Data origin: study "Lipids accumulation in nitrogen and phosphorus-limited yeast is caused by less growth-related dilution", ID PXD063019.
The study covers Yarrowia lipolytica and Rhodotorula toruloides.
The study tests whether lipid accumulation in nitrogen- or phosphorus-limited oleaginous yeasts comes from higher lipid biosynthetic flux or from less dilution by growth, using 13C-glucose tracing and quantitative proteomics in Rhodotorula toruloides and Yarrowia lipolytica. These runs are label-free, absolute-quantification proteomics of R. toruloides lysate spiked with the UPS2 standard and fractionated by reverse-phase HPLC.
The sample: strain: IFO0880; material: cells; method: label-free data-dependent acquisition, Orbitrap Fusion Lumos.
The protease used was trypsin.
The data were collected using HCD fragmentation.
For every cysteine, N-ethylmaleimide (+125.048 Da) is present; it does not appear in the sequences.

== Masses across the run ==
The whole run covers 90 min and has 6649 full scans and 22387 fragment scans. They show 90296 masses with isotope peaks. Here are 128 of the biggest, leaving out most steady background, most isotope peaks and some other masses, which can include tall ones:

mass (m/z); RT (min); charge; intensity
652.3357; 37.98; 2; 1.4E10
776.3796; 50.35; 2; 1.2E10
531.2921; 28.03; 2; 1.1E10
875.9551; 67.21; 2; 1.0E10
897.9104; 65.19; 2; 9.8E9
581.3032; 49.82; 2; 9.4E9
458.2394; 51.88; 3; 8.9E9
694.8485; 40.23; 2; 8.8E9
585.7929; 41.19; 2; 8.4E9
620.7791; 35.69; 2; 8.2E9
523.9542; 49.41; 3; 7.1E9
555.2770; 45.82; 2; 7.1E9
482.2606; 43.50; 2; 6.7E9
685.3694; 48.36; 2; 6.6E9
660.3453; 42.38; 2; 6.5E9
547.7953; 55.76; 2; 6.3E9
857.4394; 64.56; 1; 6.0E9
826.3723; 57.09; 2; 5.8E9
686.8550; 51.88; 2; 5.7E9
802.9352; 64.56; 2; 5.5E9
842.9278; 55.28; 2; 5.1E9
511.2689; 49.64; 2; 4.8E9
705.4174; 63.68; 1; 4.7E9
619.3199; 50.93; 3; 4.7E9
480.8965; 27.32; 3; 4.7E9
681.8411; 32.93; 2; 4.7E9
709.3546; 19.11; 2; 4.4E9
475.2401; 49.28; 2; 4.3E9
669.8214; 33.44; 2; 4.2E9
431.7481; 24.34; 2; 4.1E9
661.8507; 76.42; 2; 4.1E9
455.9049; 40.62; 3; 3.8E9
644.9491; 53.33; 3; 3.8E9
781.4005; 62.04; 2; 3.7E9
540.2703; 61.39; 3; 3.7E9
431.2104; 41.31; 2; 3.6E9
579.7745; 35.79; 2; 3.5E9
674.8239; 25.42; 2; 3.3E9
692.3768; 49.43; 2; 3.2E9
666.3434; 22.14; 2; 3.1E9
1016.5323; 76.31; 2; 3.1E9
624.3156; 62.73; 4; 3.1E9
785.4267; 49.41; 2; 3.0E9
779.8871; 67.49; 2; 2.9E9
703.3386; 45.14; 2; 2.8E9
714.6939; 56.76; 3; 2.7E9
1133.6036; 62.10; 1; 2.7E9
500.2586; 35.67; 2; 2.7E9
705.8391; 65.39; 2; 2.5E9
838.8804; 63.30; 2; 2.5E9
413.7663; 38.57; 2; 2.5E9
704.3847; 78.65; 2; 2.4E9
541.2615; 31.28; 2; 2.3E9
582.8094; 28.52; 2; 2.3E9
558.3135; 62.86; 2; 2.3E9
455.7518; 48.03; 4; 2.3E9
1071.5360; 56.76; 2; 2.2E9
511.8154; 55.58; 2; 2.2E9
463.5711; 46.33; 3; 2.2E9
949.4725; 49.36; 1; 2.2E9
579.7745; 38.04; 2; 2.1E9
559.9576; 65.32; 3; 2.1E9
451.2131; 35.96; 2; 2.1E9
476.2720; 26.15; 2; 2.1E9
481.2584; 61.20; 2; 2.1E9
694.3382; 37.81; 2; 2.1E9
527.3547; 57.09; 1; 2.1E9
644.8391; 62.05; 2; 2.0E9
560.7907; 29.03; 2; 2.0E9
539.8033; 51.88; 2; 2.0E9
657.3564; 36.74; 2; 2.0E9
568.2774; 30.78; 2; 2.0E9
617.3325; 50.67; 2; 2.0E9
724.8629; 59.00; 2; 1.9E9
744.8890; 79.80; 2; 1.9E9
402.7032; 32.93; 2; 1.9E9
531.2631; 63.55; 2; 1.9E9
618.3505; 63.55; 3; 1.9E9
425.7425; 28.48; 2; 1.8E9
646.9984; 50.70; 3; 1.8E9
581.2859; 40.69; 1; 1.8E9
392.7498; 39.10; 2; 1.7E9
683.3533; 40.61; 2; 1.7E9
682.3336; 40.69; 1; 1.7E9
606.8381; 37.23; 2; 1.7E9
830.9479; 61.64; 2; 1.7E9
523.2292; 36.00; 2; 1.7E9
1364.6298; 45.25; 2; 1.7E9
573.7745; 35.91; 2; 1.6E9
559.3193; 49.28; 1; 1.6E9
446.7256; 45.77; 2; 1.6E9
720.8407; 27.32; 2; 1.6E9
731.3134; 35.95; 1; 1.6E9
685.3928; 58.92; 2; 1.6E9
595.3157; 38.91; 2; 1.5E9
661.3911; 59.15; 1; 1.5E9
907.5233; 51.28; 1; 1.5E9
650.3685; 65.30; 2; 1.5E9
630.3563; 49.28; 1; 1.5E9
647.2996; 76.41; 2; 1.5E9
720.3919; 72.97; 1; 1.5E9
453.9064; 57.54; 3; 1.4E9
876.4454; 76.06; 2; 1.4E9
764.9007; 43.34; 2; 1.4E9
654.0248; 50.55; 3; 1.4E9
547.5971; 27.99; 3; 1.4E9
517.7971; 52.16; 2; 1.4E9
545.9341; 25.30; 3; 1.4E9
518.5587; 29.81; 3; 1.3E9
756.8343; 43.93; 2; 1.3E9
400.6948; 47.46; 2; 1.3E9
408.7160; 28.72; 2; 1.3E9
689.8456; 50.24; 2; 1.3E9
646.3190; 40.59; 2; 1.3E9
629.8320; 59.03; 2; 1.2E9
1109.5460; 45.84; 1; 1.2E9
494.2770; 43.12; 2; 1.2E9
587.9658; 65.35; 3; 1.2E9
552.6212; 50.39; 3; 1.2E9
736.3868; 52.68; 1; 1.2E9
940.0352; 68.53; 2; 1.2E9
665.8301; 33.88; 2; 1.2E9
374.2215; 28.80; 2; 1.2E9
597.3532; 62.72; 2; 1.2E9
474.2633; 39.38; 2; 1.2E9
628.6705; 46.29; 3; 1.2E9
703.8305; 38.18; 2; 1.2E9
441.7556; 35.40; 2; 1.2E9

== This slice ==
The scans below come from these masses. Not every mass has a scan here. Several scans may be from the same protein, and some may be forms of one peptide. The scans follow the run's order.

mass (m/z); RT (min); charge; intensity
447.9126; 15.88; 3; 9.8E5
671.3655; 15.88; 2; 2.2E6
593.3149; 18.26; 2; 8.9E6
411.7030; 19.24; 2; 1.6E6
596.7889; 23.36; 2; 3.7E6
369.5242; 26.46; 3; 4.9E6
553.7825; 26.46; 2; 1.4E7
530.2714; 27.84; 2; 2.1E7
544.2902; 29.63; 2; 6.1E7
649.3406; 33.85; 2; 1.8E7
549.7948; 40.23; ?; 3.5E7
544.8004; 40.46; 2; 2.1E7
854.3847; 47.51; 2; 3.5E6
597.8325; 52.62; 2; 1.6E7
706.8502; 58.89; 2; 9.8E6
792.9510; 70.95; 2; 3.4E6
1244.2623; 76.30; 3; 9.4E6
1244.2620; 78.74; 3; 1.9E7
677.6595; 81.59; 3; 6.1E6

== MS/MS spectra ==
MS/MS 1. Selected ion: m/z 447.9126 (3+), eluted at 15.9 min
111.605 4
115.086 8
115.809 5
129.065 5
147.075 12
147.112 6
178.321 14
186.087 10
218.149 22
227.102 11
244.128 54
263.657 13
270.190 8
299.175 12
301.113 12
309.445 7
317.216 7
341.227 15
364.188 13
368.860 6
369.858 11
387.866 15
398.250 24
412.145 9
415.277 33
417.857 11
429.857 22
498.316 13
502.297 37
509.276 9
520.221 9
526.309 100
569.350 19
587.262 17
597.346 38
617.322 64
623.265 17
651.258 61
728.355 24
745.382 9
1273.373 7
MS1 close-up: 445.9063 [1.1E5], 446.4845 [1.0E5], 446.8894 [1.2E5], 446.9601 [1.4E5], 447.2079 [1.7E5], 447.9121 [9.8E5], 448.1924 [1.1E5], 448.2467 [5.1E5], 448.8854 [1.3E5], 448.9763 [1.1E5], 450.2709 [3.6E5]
Putative peptide: RLAGQAQDGGAVAK
Match confidence: 0.99
Other possibilities: none in contention
Fragment ions:
internal AG 129.07
y1 147.11
internal GQ 186.09
y2 218.15
b5^2 263.66
b2 270.19
b6^2 299.18
internal QDG 301.11
y3 317.22
b3 341.23
y8-18^2 364.19
b4 398.25
y6 502.30
b5-17 509.28
b5 526.31
a6 569.35
b6 597.35
y7 617.32
y8-17 728.36
y8 745.38

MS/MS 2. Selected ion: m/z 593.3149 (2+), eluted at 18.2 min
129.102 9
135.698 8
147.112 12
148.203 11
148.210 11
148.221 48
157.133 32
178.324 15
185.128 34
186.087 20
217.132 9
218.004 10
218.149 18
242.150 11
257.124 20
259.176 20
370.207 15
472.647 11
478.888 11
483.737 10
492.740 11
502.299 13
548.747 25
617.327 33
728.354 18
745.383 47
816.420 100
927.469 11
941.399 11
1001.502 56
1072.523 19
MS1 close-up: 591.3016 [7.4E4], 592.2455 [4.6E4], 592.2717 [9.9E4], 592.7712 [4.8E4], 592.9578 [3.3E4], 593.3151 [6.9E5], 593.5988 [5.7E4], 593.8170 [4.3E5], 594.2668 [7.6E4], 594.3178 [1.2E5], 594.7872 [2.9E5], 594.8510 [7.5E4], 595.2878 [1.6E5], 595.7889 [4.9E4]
Against scan 1, this peptide measures about 156.10 Da lighter. The peaks in common include scan 1's y1, y2, y6, y7 and y8. Moved by the same mass: that scan's b3 to 185.13 (b2 here), b4 to 242.15 (b3 here), b5 to 370.21 (b4 here).
Putative peptide: LAGQAQDGGAVAK
Match confidence: 0.99
Other possibilities: none in contention
Fragment ions:
y1-18 129.10
y1 147.11
a2 157.13
b2 185.13
internal GQ 186.09
y2 218.15
b3 242.15
internal AGQ 257.12
b4 370.21
y11-17^2 492.74
y6 502.30
y7 617.33
y8-17 728.35
y8 745.38
y9 816.42
y10-17 927.47
y11 1001.50
y12 1072.52

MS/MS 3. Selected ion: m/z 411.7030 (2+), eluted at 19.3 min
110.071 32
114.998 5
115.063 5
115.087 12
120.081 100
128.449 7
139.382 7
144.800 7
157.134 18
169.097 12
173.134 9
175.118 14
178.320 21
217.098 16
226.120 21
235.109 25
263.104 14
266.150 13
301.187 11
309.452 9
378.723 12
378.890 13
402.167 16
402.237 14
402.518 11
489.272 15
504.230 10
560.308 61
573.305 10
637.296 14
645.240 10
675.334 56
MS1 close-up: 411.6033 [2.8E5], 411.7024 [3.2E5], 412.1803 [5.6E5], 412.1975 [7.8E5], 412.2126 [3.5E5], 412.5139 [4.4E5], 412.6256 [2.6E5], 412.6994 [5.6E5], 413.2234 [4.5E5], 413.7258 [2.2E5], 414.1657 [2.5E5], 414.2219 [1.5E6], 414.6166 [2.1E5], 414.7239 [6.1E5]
Putative peptide: FDASTGPK
Match confidence: 0.99
Other possibilities: none in contention
Fragment ions:
imm. F 120.08
a2 235.11
b2 263.10
y3 301.19
y4 402.24
y5 489.27
y6 560.31
y7 675.33

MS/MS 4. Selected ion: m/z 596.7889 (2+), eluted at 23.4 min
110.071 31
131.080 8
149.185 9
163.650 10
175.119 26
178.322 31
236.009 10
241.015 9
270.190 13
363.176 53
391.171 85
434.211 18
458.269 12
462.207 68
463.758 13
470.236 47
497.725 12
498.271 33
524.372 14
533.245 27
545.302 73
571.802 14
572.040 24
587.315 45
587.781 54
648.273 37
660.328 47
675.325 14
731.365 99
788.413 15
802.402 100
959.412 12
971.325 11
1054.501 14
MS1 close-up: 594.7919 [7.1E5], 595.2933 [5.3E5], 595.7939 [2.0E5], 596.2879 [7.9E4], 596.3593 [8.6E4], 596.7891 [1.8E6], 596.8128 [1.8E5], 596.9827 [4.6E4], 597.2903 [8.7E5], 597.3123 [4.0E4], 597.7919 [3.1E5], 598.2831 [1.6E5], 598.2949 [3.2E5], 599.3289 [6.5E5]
Putative peptide: VN[Ammonia-loss]GHAADSPSVR
Match confidence: 0.70
Other possibilities: none in contention
Fragment ions:
imm. H 110.07
y1 175.12
a4 363.18
b4 391.17
a5 434.21
y4 458.27
b5 462.21
y9^2 470.24
b6 533.25
y5 545.30
parent-18^2 587.78
b7 648.27
y6 660.33
y7 731.37
y8 802.40

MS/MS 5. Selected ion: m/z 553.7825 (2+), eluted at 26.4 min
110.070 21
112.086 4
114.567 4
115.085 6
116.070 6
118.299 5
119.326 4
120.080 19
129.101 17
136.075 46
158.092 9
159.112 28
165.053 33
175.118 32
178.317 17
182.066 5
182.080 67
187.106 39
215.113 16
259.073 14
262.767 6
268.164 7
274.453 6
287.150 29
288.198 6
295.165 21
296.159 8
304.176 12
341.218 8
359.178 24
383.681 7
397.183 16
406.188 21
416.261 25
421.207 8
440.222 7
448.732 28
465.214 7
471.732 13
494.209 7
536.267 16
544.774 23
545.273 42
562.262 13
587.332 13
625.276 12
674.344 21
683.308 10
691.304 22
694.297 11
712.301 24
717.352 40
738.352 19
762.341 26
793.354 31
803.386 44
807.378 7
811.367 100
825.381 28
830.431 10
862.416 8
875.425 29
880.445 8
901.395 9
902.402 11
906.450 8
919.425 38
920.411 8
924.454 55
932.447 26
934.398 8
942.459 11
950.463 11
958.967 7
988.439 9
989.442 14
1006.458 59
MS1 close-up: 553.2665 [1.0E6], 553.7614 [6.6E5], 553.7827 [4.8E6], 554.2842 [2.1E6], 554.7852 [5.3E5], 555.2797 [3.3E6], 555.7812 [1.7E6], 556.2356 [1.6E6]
Putative peptide: FREEEALGR
Match confidence: 0.99
Other possibilities: none in contention
Fragment ions:
imm. R-17 112.09
imm. F 120.08
y1-17 158.09
y1 175.12
y2-17 215.11
b2-17 287.15
b2 304.18
y4 416.26
y8-17^2 471.73
parent-18^2 544.77
parent-17^2 545.27
b4 562.26
y6 674.34
b5 691.30
b6 762.34
y7 803.39
b7 875.43
b8 932.45
y8-17 942.46

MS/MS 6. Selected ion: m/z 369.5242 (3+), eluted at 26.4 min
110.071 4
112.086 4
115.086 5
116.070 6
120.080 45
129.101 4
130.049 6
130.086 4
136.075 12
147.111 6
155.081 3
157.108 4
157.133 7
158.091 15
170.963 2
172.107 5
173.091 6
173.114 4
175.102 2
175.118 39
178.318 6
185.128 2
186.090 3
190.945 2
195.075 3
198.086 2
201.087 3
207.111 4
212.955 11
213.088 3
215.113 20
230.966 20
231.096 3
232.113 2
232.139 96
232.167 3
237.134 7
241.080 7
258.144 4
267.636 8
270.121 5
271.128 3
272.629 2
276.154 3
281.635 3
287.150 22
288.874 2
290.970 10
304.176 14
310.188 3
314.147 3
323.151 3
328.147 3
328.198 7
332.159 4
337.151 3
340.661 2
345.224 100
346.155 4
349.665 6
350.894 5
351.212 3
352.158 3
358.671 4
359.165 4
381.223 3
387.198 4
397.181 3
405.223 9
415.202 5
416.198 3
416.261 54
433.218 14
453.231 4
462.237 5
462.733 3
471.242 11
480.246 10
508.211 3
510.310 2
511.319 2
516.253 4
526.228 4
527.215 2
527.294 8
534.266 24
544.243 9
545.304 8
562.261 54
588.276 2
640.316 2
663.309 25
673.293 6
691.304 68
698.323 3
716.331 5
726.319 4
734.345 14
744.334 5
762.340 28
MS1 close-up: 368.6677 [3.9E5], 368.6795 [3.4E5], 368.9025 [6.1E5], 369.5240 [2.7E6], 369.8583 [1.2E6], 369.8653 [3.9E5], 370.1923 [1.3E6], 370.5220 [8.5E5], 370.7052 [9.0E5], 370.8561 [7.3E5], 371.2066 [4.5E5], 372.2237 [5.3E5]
The same neutral mass as scan 5, in a different charge state and at about the same time. Shared peaks include scan 5's b2, b4, b5, b6, y1 and y4.
Putative peptide: FREEEALGR
Match confidence: 0.99
Other possibilities: none in contention
Fragment ions:
imm. R-17 112.09
imm. F 120.08
y1-18 157.11
internal AL-28 157.13
y1-17 158.09
internal EA-28 173.09
y3^2 173.11
y1 175.12
internal AL 185.13
internal EA 201.09
y2-17 215.11
y2 232.14
b4-18^2 272.63
b4^2 281.64
b2-17 287.15
b2 304.18
y3-17 328.20
b5-18^2 337.15
y3 345.22
b5^2 346.16
a3 405.22
b3-18 415.20
b3-17 416.20
y4 416.26
b3 433.22
y8-18^2 471.24
y8^2 480.25
y5-18 527.29
a4 534.27
b4-18 544.24
y5 545.30
b4 562.26
a5 663.31
b5-18 673.29
b5 691.30
a6 734.35
b6-18 744.33
b6 762.34

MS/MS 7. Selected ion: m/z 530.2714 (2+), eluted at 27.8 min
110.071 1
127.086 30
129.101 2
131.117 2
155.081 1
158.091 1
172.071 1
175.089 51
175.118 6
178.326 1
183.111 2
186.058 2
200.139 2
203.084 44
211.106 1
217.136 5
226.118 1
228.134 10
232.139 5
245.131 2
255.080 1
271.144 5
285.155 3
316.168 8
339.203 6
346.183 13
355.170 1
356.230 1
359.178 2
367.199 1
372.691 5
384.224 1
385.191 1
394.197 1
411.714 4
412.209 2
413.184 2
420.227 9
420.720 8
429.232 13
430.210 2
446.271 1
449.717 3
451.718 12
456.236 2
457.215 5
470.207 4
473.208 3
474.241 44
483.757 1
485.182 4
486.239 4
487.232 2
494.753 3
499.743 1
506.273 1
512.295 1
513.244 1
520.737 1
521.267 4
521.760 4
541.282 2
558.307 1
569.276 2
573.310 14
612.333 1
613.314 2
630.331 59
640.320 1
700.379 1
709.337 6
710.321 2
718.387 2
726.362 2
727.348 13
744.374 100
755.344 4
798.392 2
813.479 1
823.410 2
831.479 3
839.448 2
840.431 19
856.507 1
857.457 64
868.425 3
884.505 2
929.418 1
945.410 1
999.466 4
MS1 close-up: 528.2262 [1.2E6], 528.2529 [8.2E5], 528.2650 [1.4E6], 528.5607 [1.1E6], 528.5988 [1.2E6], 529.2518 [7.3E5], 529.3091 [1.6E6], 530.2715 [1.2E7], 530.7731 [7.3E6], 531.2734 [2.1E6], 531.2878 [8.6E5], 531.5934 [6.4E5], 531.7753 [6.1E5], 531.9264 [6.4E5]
Putative peptide: AMLNGVQNGR
Match confidence: 0.99
Other possibilities: none in contention
Fragment ions:
y1-17 158.09
internal NG 172.07
a2 175.09
y1 175.12
internal LN-28 200.14
b2 203.08
internal ML-28 217.14
internal LN 228.13
y2 232.14
internal ML 245.13
internal LNG 285.16
b3 316.17
y3 346.18
y7^2 372.69
internal LNGV 384.22
b4-17 413.18
y8-17^2 420.72
y8^2 429.23
b4 430.21
y4-17 457.22
b5-17 470.21
y4 474.24
y9-17^2 486.24
b5 487.23
y9^2 494.75
parent-18^2 521.27
parent-17^2 521.76
b6-17 569.28
y5 573.31
y6 630.33
y7-17 727.35
y7 744.37
y8-17 840.43
y8 857.46

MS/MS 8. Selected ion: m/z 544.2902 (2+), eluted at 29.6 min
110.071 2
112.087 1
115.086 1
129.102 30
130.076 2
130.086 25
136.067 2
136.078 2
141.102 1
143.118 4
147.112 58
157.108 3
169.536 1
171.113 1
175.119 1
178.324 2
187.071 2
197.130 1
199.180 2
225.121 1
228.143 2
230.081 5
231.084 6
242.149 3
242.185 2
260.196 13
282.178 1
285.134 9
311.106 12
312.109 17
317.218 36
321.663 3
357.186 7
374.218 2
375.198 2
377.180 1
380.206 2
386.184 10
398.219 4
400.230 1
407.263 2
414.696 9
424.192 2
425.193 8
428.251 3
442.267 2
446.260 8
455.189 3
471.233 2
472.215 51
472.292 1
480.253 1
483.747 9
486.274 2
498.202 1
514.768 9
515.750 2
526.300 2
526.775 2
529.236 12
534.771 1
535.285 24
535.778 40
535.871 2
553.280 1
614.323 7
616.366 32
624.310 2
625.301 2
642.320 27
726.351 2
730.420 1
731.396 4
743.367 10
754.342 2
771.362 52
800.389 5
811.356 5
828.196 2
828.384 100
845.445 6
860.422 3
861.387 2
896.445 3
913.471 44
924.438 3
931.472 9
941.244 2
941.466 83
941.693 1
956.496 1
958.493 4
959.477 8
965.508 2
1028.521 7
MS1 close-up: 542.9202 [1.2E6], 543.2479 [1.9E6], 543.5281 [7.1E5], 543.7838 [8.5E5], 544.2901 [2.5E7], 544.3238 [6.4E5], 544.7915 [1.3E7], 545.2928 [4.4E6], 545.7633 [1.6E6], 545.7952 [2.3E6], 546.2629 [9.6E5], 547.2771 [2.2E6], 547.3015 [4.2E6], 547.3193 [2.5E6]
Putative peptide: RAEDGLEGLK
Match confidence: 0.99
Other possibilities: none in contention
Fragment ions:
imm. R-17 112.09
y1-18 129.10
y1-17 130.09
internal GL-28 143.12
y1 147.11
internal GL 171.11
internal EG 187.07
b2 228.14
y2-18 242.19
y2 260.20
y3 317.22
b6^2 321.66
b3 357.19
b7-18^2 377.18
b7^2 386.18
b8^2 414.70
y4-18 428.25
y4 446.26
b4-17 455.19
b9^2 471.23
b4 472.22
b5 529.24
parent-18^2 535.29
parent-17^2 535.78
a6 614.32
y6 616.37
b6-18 624.31
b6 642.32
y7 731.40
a7 743.37
b7-17 754.34
b7 771.36
a8 800.39
b8-17 811.36
b8 828.38
a9 913.47
b9-17 924.44
y9 931.47
b9 941.47

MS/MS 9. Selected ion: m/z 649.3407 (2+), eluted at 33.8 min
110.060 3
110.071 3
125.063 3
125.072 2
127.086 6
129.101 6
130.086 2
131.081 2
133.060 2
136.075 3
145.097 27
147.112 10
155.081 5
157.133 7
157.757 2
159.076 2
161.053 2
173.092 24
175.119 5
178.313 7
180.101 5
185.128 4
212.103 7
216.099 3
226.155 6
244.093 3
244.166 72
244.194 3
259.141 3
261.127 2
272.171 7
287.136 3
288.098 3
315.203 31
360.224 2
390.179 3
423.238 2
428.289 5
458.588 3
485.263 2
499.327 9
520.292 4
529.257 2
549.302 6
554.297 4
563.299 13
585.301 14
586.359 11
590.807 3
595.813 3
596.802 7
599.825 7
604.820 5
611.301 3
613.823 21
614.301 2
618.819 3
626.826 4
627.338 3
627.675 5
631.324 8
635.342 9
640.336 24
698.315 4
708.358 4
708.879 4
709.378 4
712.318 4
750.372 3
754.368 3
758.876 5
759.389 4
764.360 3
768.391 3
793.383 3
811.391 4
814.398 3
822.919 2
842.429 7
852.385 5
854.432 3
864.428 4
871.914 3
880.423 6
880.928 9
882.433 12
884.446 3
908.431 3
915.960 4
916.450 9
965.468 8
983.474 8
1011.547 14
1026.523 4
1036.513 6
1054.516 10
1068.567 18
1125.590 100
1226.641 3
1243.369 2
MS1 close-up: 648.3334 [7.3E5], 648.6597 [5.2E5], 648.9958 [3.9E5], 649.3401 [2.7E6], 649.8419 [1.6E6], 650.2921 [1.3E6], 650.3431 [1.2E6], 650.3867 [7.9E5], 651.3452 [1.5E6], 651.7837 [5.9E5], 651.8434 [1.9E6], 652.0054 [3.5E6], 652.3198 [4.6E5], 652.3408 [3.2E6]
Putative peptide: ATGGEVGAS[Dehydrated]SALAPK
Match confidence: 0.50
Other possibilities: ATGGE[Dehydrated]VGASSALAPK (prob. 0.35)
The site of the modification is ambiguous.
Fragment ions (first sequence):
y1-18 129.10
y1-17 130.09
internal TG-28 131.08
a2 145.10
y1 147.11
b2-18 155.08
internal AL-28 157.13
internal TG 159.08
b2 173.09
internal AL 185.13
b3-18 212.10
internal TGG 216.10
y2-18 226.16
internal GGE 244.09
y2 244.17
a4 259.14
b4 287.14
y3 315.20
y4 428.29
y5 499.33
y13-18^2 554.30
y13^2 563.30
y6 586.36
y14-18^2 604.82
y14^2 613.82
parent-18^2 640.34
y8-17 709.38
b9 712.32
b11-18 852.39
b12-18 965.47
b12 983.47
y11 1011.55
a13 1026.52
b13-18 1036.51
b13 1054.52
y12 1068.57
y13 1125.59
y14 1226.64

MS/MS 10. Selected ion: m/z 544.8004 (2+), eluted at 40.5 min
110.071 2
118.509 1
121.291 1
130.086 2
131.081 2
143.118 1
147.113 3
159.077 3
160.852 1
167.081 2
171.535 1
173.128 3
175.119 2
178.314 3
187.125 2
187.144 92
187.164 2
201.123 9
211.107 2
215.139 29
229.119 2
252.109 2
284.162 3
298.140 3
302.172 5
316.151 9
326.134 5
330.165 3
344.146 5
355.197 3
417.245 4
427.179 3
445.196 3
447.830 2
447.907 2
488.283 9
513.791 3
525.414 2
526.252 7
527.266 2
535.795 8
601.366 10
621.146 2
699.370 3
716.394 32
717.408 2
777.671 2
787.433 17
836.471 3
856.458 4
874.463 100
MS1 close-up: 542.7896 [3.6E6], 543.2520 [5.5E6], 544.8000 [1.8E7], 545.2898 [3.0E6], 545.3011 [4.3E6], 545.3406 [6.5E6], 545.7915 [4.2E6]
Putative peptide: TLSAN[Deamidated]LANGVK
Match confidence: 0.99
Other possibilities: none in contention
Fragment ions:
y1-17 130.09
internal SA-28 131.08
y1 147.11
internal SA 159.08
internal LS-28 173.13
a2 187.14
internal LS 201.12
b2 215.14
internal N[Deamidated]L 229.12
b3-18 284.16
b3 302.17
b4-18 355.20
y4 417.25
y5 488.28
parent-18^2 535.80
y6 601.37
y7-17 699.37
y7 716.39
y8 787.43
y9-18 856.46
y9 874.46

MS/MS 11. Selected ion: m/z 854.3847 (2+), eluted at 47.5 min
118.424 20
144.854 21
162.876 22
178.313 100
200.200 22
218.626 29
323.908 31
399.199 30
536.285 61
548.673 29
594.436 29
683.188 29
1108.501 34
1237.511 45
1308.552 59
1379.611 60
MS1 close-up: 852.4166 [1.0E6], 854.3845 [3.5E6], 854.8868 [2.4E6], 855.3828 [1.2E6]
Putative peptide: NTLAAECAGTDPTYR
Match confidence: 0.90
Other possibilities: none in contention
Fragment ions:
y4 536.29
y10 1237.51
y11 1308.55
y12 1379.61

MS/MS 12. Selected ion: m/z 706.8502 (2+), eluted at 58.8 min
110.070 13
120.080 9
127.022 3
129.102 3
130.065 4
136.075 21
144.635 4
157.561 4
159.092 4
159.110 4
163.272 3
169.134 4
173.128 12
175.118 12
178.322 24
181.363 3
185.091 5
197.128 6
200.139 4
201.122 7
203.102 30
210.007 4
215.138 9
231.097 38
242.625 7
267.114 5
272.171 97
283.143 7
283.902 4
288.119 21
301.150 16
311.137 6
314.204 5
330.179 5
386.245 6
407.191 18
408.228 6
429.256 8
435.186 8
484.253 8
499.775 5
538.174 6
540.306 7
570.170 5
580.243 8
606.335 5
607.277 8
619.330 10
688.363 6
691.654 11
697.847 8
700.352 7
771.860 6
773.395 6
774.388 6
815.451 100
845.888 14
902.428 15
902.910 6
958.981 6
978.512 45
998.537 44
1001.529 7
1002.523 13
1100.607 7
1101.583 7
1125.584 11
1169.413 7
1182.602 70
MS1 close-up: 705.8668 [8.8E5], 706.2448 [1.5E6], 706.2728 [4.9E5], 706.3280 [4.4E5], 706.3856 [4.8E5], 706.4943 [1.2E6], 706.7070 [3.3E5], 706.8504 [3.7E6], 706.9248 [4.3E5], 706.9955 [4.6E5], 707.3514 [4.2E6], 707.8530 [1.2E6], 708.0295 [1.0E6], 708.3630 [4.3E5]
Putative peptide: TEGFYPVTIEEK
Match confidence: 0.90
Other possibilities: none in contention
Fragment ions:
imm. F 120.08
y1-18 129.10
imm. Y 136.08
internal PV-28 169.13
internal VT-28 173.13
internal PV 197.13
internal VT 201.12
a2 203.10
internal TI 215.14
b2 231.10
internal FY-28 283.14
b3 288.12
internal FY 311.14
internal VTI 314.20
a4 407.19
y7^2 408.23
b4 435.19
b5-18 580.24
y5 619.33
parent-18^2 697.85
y7 815.45
y8 978.51
y9 1125.58
y10 1182.60

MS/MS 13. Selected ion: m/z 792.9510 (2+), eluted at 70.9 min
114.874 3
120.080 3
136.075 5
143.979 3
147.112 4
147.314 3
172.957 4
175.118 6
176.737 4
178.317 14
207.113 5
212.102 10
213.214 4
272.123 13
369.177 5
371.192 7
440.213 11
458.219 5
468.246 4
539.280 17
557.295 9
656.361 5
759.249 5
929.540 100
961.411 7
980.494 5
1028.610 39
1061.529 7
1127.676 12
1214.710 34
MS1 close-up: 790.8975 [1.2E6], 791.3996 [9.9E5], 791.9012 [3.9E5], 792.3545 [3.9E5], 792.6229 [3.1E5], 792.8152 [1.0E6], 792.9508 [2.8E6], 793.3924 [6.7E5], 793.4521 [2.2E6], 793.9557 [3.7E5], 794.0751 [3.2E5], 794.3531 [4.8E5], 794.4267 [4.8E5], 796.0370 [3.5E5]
Putative peptide: Q[Deamidated]AAVSVVPSASSLVIR
Match confidence: 0.90
Other possibilities: none in contention
Fragment ions:
y1 175.12
b3 272.12
b4 371.19
b5-18 440.21
b6-18 539.28
b6 557.30
b7 656.36
y9 929.54
y10 1028.61
y11 1127.68
y12 1214.71

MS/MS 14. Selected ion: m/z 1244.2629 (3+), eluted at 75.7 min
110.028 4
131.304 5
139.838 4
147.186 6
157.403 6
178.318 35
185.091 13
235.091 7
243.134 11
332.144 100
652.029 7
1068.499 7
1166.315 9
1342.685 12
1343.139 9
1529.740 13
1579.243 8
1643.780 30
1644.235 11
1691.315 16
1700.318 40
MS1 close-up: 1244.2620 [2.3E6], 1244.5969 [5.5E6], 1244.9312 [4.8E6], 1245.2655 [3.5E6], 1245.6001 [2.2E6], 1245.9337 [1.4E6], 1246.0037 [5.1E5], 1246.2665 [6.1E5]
Putative peptide: EILGTAQSVGCTVDGRPPHDVIEAIDSGDVEIPSE
Match confidence: 0.60
Other possibilities: none in contention
Fragment ions:
internal PS 185.09
y2 235.09
b2 243.13
y3 332.14
b25^2 1342.69
b29^2 1529.74
b30^2 1579.24
b31^2 1643.78
b32-18^2 1691.32
b32^2 1700.32

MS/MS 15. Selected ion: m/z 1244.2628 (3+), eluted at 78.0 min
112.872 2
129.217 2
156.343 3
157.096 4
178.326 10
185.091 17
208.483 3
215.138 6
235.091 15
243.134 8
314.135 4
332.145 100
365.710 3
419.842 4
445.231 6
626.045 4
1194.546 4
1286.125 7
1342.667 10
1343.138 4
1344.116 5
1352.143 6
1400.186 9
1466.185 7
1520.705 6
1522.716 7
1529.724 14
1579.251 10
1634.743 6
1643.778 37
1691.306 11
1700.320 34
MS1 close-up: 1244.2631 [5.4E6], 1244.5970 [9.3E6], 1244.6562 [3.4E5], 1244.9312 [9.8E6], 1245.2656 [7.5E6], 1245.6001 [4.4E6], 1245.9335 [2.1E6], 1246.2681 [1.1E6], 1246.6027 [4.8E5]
Putative peptide: EILGTAQSVGCTVDGRPPHDVIEAIDSGDVEIPSE
Match confidence: 0.90
Other possibilities: none in contention
Fragment ions:
internal VG 157.10
internal PS 185.09
a2 215.14
y2 235.09
b2 243.13
y3-18 314.14
y3 332.15
y4 445.23
b24^2 1286.13
b25^2 1342.67
b26^2 1400.19
y27^2 1466.19
b29-18^2 1520.71
b29^2 1529.72
b30^2 1579.25
b31^2 1643.78
b32-18^2 1691.31
b32^2 1700.32

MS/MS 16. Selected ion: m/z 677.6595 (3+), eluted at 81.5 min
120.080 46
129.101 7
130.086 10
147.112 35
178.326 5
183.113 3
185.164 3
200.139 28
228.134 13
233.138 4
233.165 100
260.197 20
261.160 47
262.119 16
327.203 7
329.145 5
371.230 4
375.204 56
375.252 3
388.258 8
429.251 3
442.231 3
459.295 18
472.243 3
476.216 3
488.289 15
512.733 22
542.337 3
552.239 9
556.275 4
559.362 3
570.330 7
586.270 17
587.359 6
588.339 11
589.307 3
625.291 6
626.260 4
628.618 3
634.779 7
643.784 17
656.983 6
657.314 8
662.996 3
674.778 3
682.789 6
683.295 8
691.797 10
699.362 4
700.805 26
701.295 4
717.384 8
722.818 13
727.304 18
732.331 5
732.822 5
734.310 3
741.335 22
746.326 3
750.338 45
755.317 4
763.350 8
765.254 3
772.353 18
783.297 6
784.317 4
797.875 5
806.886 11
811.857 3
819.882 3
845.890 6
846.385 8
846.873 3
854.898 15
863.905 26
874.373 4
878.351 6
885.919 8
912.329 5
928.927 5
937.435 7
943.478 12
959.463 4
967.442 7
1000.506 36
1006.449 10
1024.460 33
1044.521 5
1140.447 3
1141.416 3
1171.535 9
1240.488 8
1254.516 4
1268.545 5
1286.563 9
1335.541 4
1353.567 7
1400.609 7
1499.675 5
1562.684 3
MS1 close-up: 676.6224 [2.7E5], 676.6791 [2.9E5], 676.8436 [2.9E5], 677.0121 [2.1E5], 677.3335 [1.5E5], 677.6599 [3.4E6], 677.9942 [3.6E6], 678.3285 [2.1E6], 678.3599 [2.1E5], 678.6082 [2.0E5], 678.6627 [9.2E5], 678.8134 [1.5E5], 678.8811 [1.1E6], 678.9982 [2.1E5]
Putative peptide: none found

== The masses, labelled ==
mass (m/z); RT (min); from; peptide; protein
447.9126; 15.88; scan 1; RLAGQAQDGGAVAK; Histone-lysine N-methyltransferase, H3 lysine-4 specific (A0A0K3CKM4)
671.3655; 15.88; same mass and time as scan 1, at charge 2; RLAGQAQDGGAVAK; Histone-lysine N-methyltransferase, H3 lysine-4 specific (A0A0K3CKM4)
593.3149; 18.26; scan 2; LAGQAQDGGAVAK; Histone-lysine N-methyltransferase, H3 lysine-4 specific (A0A0K3CKM4)
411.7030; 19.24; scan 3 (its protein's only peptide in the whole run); FDASTGPK; BY PROTMAP: gi|472582990|gb|EMS20652.1| nuclear polyadenylated RNA-binding protein Nab2 [Rhodosporidium toruloides NP11] gi|647396675|emb|CDR39114.1| RHTO0S04e01596g1_1 [Rhodosporidium toruloides] (A0A0K3CJE7) (rests on one peptide)
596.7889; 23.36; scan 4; VN[Ammonia-loss]GHAADSPSVR (uncertain); Histone-lysine N-methyltransferase, H3 lysine-4 specific (A0A0K3CKM4), if the peptide is right
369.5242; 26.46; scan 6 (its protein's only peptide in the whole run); FREEEALGR; Proteophosphoglycan ppg4 (A0A0K3C5Q5) (rests on one peptide)
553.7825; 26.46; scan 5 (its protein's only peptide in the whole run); FREEEALGR; Proteophosphoglycan ppg4 (A0A0K3C5Q5) (rests on one peptide)
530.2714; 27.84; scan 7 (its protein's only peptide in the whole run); AMLNGVQNGR; Putative Kex protein (A0A0K3CGF7) (rests on one peptide)
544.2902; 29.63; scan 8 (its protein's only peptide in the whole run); RAEDGLEGLK; DASH complex subunit SPC19 (A0A0K3C8J0) (rests on one peptide)
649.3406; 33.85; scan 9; ATGGEVGAS[Dehydrated]SALAPK (site uncertain); FGENESH: predicted gene_11.196 protein (A0A0K3CJJ3)
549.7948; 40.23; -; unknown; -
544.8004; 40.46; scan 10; TLSAN[Deamidated]LANGVK; FGENESH: predicted gene_11.196 protein (A0A0K3CJJ3)
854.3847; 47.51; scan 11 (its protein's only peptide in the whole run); NTLAAECAGTDPTYR; BY PROTMAP: gi|647394802|emb|CDR36036.1| RHTO0S01e12772g1_1 [Rhodosporidium toruloides] (A0A0K3C6M6) (rests on one peptide)
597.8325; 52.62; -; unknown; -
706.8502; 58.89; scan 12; TEGFYPVTIEEK; Histone-lysine N-methyltransferase, H3 lysine-4 specific (A0A0K3CKM4)
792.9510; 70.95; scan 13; Q[Deamidated]AAVSVVPSASSLVIR; FGENESH: predicted gene_11.196 protein (A0A0K3CJJ3)
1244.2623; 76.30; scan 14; EILGTAQSVGCTVDGRPPHDVIEAIDSGDVEIPSE (uncertain); FGENESH: predicted gene_11.196 protein (A0A0K3CJJ3), if the peptide is right
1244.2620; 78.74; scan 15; EILGTAQSVGCTVDGRPPHDVIEAIDSGDVEIPSE; FGENESH: predicted gene_11.196 protein (A0A0K3CJJ3)
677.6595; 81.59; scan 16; unknown; -

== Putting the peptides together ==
- Scans 1, 2 and 12: 3 peptides of Histone-lysine N-methyltransferase, H3 lysine-4 specific (FGENESH: predicted gene_12.235, A0A0K3CKM4). These scans cover residues 403-416 and 1214-1225 of its 1433 residues. Scan 4 may belong here too.
- Scans 9, 10, 13 and 15: 4 peptides of FGENESH: predicted gene_11.196 protein (FGENESH: predicted gene_11.196, A0A0K3CJJ3). These scans cover residues 35-49, 86-101 and 140-185 of its 185 residues. Scan 14 may belong here too.